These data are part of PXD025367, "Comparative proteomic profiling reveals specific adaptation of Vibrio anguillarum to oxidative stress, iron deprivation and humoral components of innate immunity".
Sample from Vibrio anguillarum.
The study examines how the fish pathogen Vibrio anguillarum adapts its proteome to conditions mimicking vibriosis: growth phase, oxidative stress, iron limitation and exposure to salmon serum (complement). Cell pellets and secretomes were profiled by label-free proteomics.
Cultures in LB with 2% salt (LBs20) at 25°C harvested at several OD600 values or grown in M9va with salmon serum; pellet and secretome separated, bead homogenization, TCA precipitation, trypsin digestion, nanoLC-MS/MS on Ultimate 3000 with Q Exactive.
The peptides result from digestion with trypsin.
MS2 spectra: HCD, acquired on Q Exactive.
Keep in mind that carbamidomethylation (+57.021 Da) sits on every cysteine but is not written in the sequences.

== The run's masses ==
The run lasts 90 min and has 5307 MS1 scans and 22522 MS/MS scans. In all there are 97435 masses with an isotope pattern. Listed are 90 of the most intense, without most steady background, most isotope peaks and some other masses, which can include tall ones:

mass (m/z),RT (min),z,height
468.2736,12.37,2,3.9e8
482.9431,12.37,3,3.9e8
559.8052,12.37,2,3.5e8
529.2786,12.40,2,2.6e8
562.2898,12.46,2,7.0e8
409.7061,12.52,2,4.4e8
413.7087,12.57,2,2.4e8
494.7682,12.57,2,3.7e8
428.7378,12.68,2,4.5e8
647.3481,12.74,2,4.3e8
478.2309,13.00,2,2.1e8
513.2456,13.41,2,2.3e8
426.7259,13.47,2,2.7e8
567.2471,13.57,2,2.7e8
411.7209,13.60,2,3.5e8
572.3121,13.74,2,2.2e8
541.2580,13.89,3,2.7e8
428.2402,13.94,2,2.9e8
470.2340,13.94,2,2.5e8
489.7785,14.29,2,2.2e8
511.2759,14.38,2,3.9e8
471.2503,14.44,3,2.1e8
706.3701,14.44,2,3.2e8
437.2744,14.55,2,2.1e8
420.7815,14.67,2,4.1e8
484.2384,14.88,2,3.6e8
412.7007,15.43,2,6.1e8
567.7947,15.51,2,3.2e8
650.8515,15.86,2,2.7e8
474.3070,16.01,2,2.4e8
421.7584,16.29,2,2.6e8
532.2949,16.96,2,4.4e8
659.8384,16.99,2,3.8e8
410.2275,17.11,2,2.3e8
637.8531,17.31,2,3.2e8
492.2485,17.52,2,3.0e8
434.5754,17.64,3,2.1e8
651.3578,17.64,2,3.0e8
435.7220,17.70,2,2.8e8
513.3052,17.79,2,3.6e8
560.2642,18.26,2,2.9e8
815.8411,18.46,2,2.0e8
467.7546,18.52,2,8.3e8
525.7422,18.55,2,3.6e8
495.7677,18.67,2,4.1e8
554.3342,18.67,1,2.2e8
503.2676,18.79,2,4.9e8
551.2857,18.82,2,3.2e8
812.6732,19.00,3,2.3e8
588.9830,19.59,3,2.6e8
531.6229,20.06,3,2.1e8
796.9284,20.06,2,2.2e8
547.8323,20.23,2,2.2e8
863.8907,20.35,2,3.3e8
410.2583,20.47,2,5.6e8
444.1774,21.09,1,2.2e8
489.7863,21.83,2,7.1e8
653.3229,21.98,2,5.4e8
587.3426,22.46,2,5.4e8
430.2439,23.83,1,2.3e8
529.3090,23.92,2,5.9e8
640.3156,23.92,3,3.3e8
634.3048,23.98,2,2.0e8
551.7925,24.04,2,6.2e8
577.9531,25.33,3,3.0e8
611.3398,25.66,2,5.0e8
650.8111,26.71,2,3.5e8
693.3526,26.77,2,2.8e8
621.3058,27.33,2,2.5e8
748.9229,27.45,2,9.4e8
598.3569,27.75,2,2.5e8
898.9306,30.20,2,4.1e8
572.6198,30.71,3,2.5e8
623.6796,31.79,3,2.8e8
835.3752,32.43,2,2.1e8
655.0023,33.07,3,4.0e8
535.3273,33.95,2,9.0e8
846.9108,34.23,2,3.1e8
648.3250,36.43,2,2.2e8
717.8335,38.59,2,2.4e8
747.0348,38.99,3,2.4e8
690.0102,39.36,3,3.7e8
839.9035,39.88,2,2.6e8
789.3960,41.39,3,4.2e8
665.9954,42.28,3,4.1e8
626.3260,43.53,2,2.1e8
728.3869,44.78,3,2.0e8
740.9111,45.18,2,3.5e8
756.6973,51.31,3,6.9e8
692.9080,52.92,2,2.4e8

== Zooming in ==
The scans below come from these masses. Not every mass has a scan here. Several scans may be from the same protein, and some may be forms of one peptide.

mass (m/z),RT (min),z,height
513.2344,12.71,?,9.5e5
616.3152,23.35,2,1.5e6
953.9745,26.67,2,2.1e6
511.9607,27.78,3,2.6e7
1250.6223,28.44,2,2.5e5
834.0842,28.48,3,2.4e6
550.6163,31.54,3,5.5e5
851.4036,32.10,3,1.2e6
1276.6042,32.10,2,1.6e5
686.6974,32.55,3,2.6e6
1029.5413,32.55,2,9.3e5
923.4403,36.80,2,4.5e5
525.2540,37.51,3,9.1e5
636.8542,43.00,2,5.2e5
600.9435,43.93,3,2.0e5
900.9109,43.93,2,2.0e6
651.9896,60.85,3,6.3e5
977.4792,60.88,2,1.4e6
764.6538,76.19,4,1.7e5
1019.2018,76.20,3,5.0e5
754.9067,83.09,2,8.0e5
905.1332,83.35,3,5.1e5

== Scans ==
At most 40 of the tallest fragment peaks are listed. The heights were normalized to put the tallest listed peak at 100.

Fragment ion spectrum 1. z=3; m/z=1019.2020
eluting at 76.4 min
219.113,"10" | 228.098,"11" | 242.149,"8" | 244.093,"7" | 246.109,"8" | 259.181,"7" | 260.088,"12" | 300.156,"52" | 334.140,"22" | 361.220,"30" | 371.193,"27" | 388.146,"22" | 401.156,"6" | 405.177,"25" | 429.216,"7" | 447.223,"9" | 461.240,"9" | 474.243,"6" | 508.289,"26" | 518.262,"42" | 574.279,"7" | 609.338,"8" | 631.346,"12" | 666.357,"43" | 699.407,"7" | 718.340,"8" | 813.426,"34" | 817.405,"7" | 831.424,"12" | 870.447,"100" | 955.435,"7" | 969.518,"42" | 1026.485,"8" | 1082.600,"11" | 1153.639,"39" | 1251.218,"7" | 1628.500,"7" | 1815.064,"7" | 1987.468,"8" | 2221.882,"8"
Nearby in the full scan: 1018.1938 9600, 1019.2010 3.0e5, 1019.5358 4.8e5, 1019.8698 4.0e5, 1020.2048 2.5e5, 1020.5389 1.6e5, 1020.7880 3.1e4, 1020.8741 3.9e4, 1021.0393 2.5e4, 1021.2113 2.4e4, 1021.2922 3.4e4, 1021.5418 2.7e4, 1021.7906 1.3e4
Peptide call: ALDAFIEAVSGTLQSGDQVALVGFGTFSVR
Confidence: 90%
Labelled peaks: int. AF = 219.113, int. SGT-18 = 228.098, int. LQ = 242.149, int. DQ = 244.093, int. SGT = 246.109, int. SGD = 260.088, b3 = 300.156, int. DAF = 334.140, y3 = 361.220, b4 = 371.193, int. QSGD = 388.146, int. LDAF = 447.223, int. AFIE = 461.240, y4 = 508.289, b5 = 518.262, y5 = 609.338, b6 = 631.346, y6 = 666.357, y7 = 813.426, b8 = 831.424, y8 = 870.447, y9 = 969.518, y10 = 1082.600, y11 = 1153.639

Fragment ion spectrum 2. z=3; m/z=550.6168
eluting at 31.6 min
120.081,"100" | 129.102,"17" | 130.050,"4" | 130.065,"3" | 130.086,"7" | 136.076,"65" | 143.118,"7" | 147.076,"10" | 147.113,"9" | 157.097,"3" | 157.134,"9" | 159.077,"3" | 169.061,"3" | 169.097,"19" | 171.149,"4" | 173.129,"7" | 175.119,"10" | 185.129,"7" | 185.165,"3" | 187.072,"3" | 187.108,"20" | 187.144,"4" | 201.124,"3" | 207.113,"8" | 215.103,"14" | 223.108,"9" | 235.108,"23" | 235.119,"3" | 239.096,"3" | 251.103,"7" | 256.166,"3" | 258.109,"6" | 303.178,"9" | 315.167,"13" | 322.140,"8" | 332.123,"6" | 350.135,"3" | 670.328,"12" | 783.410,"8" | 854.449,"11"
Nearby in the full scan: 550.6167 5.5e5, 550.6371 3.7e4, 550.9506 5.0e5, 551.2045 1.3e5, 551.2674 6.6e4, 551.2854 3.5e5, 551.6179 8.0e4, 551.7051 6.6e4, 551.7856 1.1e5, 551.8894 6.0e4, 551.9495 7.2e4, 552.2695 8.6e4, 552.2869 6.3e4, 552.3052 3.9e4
Peptide call: VDFSYALALTHEQR
Confidence: 90%
Labelled peaks: imm(F) = 120.081, imm(Y) = 136.076, int. AL-28 = 157.134, y1 = 175.119, int. AL = 185.129, a2 = 187.108, int. FS-28 = 207.113, b2 = 215.103, int. SY-28 = 223.108, int. FS = 235.108, int. SY = 251.103, int. ALA = 256.166, int. EQ = 258.109, y2 = 303.178, int. SYA = 322.140, int. DFS-18 = 332.123, int. DFS = 350.135, y5 = 670.328, y6 = 783.410, y7 = 854.449

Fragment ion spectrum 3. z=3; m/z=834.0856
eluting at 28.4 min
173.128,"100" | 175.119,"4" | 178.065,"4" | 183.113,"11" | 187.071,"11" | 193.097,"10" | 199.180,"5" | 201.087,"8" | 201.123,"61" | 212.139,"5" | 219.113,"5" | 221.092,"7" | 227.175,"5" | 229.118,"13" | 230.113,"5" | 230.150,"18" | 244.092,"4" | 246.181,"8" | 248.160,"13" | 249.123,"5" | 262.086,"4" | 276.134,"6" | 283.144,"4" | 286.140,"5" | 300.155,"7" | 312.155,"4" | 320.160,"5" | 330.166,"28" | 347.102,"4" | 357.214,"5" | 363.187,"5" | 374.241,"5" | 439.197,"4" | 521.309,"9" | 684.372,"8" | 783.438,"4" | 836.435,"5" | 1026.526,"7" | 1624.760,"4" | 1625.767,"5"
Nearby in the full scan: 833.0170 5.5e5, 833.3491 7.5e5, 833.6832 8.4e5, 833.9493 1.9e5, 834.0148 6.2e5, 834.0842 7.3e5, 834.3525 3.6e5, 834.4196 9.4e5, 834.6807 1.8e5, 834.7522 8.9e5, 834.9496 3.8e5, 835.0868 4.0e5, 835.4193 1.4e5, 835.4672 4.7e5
Peptide call: TVEVAFTKPSNDGQGADVYFQVK
Confidence: 90%
Labelled peaks: a2 = 173.128, b2-18 = 183.113, int. AD = 187.071, b2 = 201.123, int. TK-18 = 212.139, int. AF = 219.113, int. VE = 229.118, int. TK = 230.150, int. GAD = 244.092, y2 = 246.181, int. FT = 249.123, int. FQ = 276.134, int. ADV = 286.140, int. EVA = 300.155, b3-18 = 312.155, int. AFT = 320.160, b3 = 330.166, y3-17 = 357.214, y3 = 374.241, int. YFQ = 439.197, y4 = 521.309, y5 = 684.372, y6 = 783.438, y9 = 1026.526, y15 = 1624.760, y15 isotope = 1625.767

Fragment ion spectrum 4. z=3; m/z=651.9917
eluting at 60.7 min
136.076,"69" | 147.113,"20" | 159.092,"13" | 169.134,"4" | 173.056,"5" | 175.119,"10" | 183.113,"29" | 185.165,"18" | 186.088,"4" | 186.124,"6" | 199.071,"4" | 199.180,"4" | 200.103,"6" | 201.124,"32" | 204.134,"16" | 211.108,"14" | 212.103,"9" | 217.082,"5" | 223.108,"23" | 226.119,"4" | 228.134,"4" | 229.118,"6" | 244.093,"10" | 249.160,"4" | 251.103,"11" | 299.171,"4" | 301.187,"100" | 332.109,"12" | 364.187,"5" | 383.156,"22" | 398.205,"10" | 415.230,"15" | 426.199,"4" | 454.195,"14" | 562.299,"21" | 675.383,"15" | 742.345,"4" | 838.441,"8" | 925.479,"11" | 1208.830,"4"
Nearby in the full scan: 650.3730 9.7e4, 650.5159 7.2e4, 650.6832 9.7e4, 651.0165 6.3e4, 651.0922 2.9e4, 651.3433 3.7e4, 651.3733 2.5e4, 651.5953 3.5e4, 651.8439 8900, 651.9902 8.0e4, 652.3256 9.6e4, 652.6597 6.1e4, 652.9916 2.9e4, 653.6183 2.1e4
Peptide call: EVDGASEDLLSYLFNPGK
Confidence: 90%
Labelled peaks: imm(Y) = 136.076, y1 = 147.113, int. DG = 173.056, y2-18 = 186.124, int. SE-18 = 199.071, a2 = 201.124, y2 = 204.134, b2-18 = 211.108, int. NP = 212.103, int. SE = 217.082, int. SY-28 = 223.108, b2 = 229.118, int. DGA = 244.093, int. SY = 251.103, y3 = 301.187, int. SED = 332.109, int. LSY = 364.187, b4-18 = 383.156, y4-17 = 398.205, y4 = 415.230, b5-18 = 454.195, y5 = 562.299, y6 = 675.383, y7 = 838.441, y8 = 925.479

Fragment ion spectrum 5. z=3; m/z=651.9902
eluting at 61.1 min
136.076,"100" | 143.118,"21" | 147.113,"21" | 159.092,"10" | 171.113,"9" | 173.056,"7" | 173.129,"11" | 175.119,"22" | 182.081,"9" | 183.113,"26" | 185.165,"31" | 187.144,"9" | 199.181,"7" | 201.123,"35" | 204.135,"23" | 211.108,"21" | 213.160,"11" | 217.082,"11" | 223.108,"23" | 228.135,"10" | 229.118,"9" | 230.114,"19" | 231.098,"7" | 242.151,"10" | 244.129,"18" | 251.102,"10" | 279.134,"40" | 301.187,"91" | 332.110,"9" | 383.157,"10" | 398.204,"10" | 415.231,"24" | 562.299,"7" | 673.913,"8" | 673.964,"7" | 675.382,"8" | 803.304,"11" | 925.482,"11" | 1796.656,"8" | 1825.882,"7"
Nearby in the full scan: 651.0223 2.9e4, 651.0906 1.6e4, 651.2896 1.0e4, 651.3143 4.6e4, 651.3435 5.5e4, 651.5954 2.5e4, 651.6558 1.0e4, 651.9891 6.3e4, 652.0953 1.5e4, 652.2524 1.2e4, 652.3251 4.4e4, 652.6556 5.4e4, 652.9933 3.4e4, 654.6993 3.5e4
Same precursor as scan 4 and at about the same time. Recurring here: that scan's b2, y1, y2, y3, y4, y5, y6 and y8.
Peptide call: EVDGASEDLLSYLFNPGK
Confidence: 99%
Labelled peaks: imm(Y) = 136.076, y1 = 147.113, int. DG = 173.056, a2 = 201.123, y2 = 204.135, b2-18 = 211.108, int. SE = 217.082, int. SY-28 = 223.108, b2 = 229.118, int. SY = 251.102, y3 = 301.187, int. SED = 332.110, b4-18 = 383.157, y4-17 = 398.204, y4 = 415.231, y5 = 562.299, y6 = 675.382, b8 = 803.304, y8 = 925.482

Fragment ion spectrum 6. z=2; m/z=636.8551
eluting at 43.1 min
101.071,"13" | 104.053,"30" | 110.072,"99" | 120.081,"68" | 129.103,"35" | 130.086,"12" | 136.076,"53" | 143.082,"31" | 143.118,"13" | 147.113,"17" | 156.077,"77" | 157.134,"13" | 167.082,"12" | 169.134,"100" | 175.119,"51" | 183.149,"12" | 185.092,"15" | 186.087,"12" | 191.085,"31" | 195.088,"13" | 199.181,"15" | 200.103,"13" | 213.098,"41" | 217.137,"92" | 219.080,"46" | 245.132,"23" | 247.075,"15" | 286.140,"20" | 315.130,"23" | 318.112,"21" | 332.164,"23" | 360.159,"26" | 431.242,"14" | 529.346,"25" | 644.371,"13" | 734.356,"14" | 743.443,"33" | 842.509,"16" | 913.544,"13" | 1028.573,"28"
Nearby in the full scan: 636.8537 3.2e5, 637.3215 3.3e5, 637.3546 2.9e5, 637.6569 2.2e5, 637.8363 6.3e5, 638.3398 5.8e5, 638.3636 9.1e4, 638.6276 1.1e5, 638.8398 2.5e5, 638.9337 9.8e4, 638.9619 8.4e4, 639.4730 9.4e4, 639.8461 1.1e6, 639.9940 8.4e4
Peptide call: IMDAVVDQLLR
Confidence: 99%
Labelled peaks: imm(Q) = 101.071, imm(M) = 104.053, y1 = 175.119, a2 = 217.137, b2 = 245.132, int. DAV = 286.140, int. MDA = 318.112, a3 = 332.164, b3 = 360.159, y4 = 529.346, y5 = 644.371, y6 = 743.443, y7 = 842.509, y8 = 913.544, y9 = 1028.573

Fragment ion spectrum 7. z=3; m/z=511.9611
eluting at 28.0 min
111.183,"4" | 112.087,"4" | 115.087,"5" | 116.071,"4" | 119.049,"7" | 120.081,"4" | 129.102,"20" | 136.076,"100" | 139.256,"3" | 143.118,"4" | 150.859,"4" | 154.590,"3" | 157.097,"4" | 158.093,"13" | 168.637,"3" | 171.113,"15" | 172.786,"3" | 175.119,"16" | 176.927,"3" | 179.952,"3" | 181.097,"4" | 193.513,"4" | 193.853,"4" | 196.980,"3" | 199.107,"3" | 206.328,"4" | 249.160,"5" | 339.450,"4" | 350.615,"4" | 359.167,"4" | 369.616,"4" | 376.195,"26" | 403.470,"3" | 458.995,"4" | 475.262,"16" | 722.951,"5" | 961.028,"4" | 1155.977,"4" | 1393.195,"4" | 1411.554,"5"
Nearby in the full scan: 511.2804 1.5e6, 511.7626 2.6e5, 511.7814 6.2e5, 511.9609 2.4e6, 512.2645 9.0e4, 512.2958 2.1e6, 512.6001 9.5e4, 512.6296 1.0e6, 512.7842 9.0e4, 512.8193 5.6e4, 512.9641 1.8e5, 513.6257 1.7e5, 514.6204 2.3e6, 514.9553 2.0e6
Peptide call: no reliable match

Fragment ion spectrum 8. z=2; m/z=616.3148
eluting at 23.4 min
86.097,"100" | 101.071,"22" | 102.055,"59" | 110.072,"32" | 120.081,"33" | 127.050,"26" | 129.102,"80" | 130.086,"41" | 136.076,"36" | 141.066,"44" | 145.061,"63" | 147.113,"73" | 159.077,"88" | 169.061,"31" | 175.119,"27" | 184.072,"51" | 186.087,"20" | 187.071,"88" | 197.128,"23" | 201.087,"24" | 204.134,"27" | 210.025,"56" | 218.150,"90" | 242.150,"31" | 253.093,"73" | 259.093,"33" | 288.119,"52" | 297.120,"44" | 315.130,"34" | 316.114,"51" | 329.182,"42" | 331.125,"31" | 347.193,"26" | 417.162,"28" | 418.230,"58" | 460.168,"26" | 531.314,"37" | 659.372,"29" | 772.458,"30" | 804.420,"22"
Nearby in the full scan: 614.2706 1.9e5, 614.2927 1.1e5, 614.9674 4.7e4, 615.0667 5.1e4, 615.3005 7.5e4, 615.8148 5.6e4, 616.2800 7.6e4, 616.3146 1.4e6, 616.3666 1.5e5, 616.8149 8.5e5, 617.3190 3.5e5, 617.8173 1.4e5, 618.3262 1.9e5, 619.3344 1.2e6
Peptide call: [Carbamyl]-TGEEIQIAEAK
Confidence: 85%
Labelled peaks: imm(L/I) = 86.097, imm(Q) = 101.071, imm(E) = 102.055, y1-18 = 129.102, y1-17 = 130.086, b1 = 145.061, y1 = 147.113, b2-18 = 184.072, y2 = 218.150, int. GEE = 316.114, y3-18 = 329.182, b3 = 331.125, y3 = 347.193, y4 = 418.230, b4 = 460.168, y5 = 531.314, y6 = 659.372, y7 = 772.458

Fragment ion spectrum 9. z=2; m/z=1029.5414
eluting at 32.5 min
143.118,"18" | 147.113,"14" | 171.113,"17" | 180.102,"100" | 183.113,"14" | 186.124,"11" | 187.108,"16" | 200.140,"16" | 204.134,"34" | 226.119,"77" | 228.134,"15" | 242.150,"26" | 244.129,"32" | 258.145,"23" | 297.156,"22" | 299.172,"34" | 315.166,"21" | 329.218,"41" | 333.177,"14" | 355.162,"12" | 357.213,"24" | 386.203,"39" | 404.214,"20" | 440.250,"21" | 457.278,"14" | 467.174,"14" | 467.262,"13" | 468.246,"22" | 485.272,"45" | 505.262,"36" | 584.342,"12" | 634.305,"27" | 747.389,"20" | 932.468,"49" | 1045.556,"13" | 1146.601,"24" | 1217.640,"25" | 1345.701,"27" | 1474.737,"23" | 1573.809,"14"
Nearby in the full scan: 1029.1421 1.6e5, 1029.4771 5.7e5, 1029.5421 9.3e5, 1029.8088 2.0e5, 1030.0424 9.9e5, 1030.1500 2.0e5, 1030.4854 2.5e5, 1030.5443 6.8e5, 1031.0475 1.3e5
Peptide call: VSGLQVEGAATIGQLETAEGK
Confidence: 99%
Labelled peaks: int. GL-28 = 143.118, y1 = 147.113, int. GL = 171.113, y2-18 = 186.124, b2 = 187.108, int. QV-28 = 200.140, y2 = 204.134, b3-18 = 226.119, int. QV = 228.134, int. LQ = 242.150, b3 = 244.129, int. SGL = 258.145, int. GLQ = 299.172, y3-18 = 315.166, a4 = 329.218, y3 = 333.177, b4 = 357.213, y4-18 = 386.203, y4 = 404.214, a5 = 457.278, b5-18 = 467.262, b5-17 = 468.246, b5 = 485.272, y5 = 505.262, b6 = 584.342, y6 = 634.305, y7 = 747.389, y9 = 932.468, y10 = 1045.556, y11 = 1146.601, y12 = 1217.640, y14 = 1345.701, y15 = 1474.737, y16 = 1573.809

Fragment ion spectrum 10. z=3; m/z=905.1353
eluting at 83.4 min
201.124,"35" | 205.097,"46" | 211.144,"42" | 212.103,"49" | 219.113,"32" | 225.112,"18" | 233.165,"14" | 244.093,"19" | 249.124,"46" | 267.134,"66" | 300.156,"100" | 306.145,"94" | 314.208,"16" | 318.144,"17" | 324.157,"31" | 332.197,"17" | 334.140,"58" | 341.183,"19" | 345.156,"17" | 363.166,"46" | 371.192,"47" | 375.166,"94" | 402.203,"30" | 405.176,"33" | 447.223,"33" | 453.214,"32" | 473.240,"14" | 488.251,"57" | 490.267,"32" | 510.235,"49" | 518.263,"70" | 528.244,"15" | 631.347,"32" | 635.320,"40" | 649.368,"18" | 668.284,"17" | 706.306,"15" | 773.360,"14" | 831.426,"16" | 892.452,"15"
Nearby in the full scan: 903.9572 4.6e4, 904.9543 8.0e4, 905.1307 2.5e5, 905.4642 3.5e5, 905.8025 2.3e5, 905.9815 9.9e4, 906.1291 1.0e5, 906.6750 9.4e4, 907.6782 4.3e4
Compared with scan 1, this peptide measures about 342.20 Da lighter. Shared peaks include scan 1's b3, b4, b5, b6 and b8. Shifted by that mass: scan 1's y5 to 267.134 (y2 here), y6 to 324.157 (y3 here), y8 to 528.244 (y5 here).
Peptide call: ALDAFIEAVSGTLQSGDQVALVGFGTF
Confidence: 90%
Labelled peaks: int. GF = 205.097, int. AF = 219.113, int. DQ = 244.093, y2-18 = 249.124, y2 = 267.134, b3 = 300.156, y3-18 = 306.145, y3 = 324.157, int. AFI = 332.197, int. DAF = 334.140, int. GFGT = 363.166, b4 = 371.192, int. LDAF = 447.223, y4-18 = 453.214, a5 = 490.267, y5-18 = 510.235, b5 = 518.263, y5 = 528.244, b6 = 631.347, b8 = 831.426

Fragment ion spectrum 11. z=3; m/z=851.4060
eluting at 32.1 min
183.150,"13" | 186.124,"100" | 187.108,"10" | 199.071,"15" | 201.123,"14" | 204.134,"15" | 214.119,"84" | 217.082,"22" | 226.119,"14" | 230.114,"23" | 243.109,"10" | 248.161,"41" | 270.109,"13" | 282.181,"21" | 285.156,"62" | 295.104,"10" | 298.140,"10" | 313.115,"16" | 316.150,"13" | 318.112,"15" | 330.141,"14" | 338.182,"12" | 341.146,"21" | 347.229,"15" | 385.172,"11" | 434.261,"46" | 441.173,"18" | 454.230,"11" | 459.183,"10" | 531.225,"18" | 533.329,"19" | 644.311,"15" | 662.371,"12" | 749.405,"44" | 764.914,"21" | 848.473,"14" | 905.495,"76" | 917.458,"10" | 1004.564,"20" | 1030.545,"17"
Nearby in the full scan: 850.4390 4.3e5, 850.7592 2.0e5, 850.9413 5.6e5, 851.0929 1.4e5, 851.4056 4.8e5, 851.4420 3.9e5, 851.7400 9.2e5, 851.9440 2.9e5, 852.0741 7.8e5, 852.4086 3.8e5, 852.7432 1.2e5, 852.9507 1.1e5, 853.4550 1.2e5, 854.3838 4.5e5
Peptide call: NVAMDIGNGTNADSGMVGVSEVSVTK
Confidence: 99%
Labelled peaks: a2 = 186.124, int. VS = 187.108, int. SE-18 = 199.071, int. VT = 201.123, b2 = 214.119, int. SE = 217.082, y2 = 248.161, b3 = 285.156, int. VSE-18 = 298.140, int. VSE = 316.150, int. AMD = 318.112, int. GNGT = 330.141, y3 = 347.229, y4 = 434.261, b5 = 531.225, y5 = 533.329, b6 = 644.311, y6 = 662.371, y7 = 749.405, y8 = 848.473, y9 = 905.495, y10 = 1004.564

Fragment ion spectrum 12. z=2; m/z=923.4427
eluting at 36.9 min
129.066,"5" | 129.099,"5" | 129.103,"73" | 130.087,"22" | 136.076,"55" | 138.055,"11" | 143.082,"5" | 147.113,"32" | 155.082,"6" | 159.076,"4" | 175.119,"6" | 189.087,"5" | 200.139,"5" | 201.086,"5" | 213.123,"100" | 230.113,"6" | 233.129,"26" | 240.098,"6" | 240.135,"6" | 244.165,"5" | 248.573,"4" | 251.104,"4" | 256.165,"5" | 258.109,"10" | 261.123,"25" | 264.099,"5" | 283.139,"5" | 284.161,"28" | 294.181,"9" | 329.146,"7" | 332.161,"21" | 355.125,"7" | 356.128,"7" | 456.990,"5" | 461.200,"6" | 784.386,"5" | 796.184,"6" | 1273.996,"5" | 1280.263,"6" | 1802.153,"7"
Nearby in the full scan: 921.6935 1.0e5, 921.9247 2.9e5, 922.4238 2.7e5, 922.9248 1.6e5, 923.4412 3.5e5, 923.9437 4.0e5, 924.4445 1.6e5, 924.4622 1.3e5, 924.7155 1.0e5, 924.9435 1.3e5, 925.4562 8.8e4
Peptide call: unassigned

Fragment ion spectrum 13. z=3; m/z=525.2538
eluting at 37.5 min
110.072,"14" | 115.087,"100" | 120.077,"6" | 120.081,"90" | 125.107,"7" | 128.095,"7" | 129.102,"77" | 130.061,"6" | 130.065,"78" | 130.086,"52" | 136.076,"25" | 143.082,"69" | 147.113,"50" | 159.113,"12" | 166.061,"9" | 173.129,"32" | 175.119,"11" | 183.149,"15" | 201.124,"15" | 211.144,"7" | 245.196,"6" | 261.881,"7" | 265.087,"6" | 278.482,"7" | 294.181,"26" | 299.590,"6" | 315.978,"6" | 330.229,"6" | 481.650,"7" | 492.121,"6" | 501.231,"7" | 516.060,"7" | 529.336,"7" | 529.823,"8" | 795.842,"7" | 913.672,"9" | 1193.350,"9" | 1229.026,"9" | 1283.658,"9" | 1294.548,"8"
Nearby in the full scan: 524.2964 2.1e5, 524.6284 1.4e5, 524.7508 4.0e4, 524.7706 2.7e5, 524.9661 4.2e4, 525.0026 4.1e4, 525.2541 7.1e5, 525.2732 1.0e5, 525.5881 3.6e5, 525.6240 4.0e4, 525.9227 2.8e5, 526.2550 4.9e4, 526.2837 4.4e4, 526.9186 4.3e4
Peptide call: none found

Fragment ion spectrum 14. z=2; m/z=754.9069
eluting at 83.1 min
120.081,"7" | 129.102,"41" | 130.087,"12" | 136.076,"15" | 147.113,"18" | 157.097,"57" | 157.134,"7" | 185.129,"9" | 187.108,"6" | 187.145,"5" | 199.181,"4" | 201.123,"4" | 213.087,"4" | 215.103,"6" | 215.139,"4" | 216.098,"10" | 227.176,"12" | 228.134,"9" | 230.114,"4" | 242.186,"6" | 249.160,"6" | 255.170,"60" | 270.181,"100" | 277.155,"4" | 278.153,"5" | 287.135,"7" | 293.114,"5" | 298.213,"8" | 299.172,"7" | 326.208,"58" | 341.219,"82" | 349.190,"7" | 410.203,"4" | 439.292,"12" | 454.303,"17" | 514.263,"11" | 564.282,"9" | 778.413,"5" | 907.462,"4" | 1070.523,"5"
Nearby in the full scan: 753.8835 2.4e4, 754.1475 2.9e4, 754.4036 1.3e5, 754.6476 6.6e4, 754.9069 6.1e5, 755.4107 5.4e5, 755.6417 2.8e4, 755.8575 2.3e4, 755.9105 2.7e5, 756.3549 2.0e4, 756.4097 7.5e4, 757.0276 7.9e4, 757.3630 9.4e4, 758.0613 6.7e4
Peptide call: unidentified

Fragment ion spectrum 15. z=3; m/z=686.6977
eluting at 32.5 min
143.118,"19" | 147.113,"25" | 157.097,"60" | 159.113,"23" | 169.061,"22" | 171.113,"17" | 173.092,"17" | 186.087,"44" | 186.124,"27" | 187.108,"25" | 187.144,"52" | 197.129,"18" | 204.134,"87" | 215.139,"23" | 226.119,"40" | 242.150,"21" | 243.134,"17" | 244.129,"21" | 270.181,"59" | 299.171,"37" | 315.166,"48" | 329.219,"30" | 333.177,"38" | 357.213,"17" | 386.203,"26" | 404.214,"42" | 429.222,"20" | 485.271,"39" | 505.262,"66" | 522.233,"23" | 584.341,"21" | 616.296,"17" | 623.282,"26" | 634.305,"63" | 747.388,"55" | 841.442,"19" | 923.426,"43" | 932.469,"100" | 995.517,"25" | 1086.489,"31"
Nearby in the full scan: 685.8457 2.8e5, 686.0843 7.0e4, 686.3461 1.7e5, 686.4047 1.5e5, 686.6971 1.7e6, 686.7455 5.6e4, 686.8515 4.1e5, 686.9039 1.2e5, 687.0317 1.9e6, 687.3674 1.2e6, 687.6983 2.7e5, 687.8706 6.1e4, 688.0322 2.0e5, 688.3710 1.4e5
Same neutral mass as scan 9, at another charge and at about the same time. Shared peaks include scan 9's y1, y2, y3, y4, y5, y6, y7 and y9.
Peptide call: VSGLQVEGAATIGQLETAEGK
Confidence: 99%
Labelled peaks: int. GL-28 = 143.118, y1 = 147.113, a2 = 159.113, int. GL = 171.113, int. AT = 173.092, int. GQ = 186.087, y2-18 = 186.124, b2 = 187.108, int. TI-28 = 187.144, int. TI-18 = 197.129, y2 = 204.134, int. TI = 215.139, b3-18 = 226.119, int. LQ = 242.150, int. LE = 243.134, b3 = 244.129, int. GLQ = 299.171, y3-18 = 315.166, a4 = 329.219, y3 = 333.177, b4 = 357.213, y4-18 = 386.203, y4 = 404.214, y8-18^2+ = 429.222, b5 = 485.271, y5 = 505.262, b6 = 584.341, y6-18 = 616.296, y6 = 634.305, y7 = 747.388, b9 = 841.442, y9 = 932.469, b11-18 = 995.517

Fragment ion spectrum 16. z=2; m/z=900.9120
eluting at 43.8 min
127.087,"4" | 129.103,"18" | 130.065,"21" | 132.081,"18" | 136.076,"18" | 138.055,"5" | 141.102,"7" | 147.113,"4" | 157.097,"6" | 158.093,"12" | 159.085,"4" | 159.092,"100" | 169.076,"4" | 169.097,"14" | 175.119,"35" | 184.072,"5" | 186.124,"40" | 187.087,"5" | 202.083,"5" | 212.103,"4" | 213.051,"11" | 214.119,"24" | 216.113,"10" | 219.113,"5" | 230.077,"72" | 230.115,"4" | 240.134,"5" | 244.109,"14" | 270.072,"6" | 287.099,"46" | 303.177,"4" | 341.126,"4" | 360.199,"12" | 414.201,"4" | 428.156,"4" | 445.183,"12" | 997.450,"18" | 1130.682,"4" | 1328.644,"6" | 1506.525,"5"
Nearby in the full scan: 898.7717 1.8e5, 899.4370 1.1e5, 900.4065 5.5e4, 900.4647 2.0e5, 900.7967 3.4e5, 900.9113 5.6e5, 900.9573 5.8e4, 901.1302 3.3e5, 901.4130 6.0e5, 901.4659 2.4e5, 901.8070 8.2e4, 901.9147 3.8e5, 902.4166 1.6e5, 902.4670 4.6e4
Peptide call: NDGWFAINSYSWGGAR
Confidence: 90%
Labelled peaks: imm(Y) = 136.076, y1-17 = 158.093, imm(W) = 159.092, y1 = 175.119, a2 = 202.083, b2-17 = 213.051, int. GW-28 = 216.113, int. FA = 219.113, b2 = 230.077, int. GW = 244.109, b3-17 = 270.072, b3 = 287.099, y3 = 303.177, y4 = 360.199, y9 = 997.450, y12 = 1328.644

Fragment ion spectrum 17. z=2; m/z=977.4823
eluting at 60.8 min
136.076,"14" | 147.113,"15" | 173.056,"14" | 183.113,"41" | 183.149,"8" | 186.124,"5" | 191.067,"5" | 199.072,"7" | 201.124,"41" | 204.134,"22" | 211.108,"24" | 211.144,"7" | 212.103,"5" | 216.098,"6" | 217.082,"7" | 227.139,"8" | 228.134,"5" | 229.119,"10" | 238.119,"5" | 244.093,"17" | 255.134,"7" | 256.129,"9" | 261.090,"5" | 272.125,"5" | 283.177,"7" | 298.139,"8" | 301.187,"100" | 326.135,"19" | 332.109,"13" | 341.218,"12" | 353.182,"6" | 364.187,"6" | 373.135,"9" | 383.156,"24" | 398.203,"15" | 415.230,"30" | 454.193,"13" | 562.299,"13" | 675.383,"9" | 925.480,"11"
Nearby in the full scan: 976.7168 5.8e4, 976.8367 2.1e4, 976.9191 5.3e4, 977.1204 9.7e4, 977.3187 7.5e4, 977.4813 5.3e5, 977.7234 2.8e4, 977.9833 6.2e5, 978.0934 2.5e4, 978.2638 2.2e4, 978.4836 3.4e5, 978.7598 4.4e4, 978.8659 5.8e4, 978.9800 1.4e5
Same neutral mass as scan 5, at another charge and at about the same time. Recurring here: that scan's b2, y1, y2, y3, y4, y5, y6 and y8.
Peptide call: EVDGASEDLLSYLFNPGK
Confidence: 90%
Labelled peaks: imm(Y) = 136.076, y1 = 147.113, int. DG = 173.056, y2-18 = 186.124, int. SE-18 = 199.072, a2 = 201.124, y2 = 204.134, b2-18 = 211.108, int. NP = 212.103, int. GAS = 216.098, int. SE = 217.082, b2 = 229.119, int. DGA = 244.093, int. VDG = 272.125, y3-18 = 283.177, y3 = 301.187, b3-18 = 326.135, int. SED = 332.109, int. LSY = 364.187, b4-18 = 383.156, y4-17 = 398.203, y4 = 415.230, b5-18 = 454.193, y5 = 562.299, y6 = 675.383, y8 = 925.480

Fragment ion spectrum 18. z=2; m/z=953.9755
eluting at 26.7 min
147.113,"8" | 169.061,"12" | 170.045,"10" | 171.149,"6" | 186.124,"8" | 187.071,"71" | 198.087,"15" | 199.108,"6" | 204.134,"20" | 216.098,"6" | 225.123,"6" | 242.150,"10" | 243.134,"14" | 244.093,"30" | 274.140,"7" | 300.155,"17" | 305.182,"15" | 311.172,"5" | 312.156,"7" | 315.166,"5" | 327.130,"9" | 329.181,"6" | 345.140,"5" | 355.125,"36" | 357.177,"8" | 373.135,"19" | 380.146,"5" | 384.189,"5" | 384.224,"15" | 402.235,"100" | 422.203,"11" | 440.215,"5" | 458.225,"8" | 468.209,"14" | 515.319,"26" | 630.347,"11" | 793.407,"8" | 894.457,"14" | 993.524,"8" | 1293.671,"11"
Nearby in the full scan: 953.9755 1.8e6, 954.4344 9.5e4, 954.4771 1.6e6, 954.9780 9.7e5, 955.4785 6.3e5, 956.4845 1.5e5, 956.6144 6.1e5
Peptide call: EGGELQSGGVVTYDLPTGK
Confidence: 99%
Labelled peaks: y1 = 147.113, b2-18 = 169.061, y2-18 = 186.124, b2 = 187.071, int. PT = 199.108, y2 = 204.134, a3 = 216.098, int. EL-18 = 225.123, int. LQ = 242.150, int. EL = 243.134, b3 = 244.093, int. GEL = 300.155, y3 = 305.182, int. LQS-18 = 311.172, int. LQS = 329.181, a4 = 345.140, b4-18 = 355.125, int. GGEL = 357.177, b4 = 373.135, int. TYD = 380.146, y4-18 = 384.224, y4 = 402.235, int. ELQS = 458.225, b5-18 = 468.209, y5 = 515.319, y6 = 630.347, y7 = 793.407, y8 = 894.457, y9 = 993.524, y13 = 1293.671

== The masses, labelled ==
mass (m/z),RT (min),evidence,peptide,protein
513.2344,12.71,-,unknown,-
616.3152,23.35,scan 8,[Carbamyl]-TGEEIQIAEAK,HU family DNA-binding protein (A0A191W301)
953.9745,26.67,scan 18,EGGELQSGGVVTYDLPTGK,Type VI secretion system tube protein Hcp (A0A191W4A4)
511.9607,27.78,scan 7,unknown,-
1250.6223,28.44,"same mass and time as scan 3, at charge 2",TVEVAFTKPSNDGQGADVYFQVK,Type VI secretion system tube protein Hcp (A0A191W4A4)
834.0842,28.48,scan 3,TVEVAFTKPSNDGQGADVYFQVK,Type VI secretion system tube protein Hcp (A0A191W4A4)
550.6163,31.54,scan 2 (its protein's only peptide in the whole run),VDFSYALALTHEQR,TetR family transcriptional regulator (A0AAW4BBR7) (rests on one peptide)
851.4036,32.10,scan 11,NVAMDIGNGTNADSGMVGVSEVSVTK,Type VI secretion system tube protein Hcp (A0A191W4A4)
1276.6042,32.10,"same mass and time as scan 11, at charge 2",NVAMDIGNGTNADSGMVGVSEVSVTK,Type VI secretion system tube protein Hcp (A0A191W4A4)
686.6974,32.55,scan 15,VSGLQVEGAATIGQLETAEGK,Type VI secretion system tube protein Hcp (A0A191W4A4)
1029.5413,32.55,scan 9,VSGLQVEGAATIGQLETAEGK,Type VI secretion system tube protein Hcp (A0A191W4A4)
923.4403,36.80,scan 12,unknown,-
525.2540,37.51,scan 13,unknown,-
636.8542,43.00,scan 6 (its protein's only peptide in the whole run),IMDAVVDQLLR,TetR/AcrR family transcriptional regulator (A0ABR9Z516) (rests on one peptide)
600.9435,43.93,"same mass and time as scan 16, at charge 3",NDGWFAINSYSWGGAR,Type VI secretion system tube protein Hcp (A0A191W4A4)
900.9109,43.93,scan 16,NDGWFAINSYSWGGAR,Type VI secretion system tube protein Hcp (A0A191W4A4)
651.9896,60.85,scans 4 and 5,EVDGASEDLLSYLFNPGK,Type VI secretion system tube protein Hcp (A0A191W4A4)
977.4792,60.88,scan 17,EVDGASEDLLSYLFNPGK,Type VI secretion system tube protein Hcp (A0A191W4A4)
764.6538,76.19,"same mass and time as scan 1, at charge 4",ALDAFIEAVSGTLQSGDQVALVGFGTFSVR,HU family DNA-binding protein (A0A191W301)
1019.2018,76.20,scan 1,ALDAFIEAVSGTLQSGDQVALVGFGTFSVR,HU family DNA-binding protein (A0A191W301)
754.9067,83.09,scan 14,unknown,-
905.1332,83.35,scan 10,ALDAFIEAVSGTLQSGDQVALVGFGTF,HU family DNA-binding protein (A0A191W301)

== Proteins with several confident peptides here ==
- Scans 1, 8 and 10: 3 peptides of HU family DNA-binding protein (DYL72_13410, A0A191W301). These scans cover residues 24-53 and 65-75 of its 90 residues.
- Scans 3, 4, 5, 9, 11, 15, 16, 17 and 18: 6 peptides of Type VI secretion system tube protein Hcp (DYL72_00965, A0A191W4A4). These scans cover residues 8-88, 92-114 and 153-171 of its 176 residues.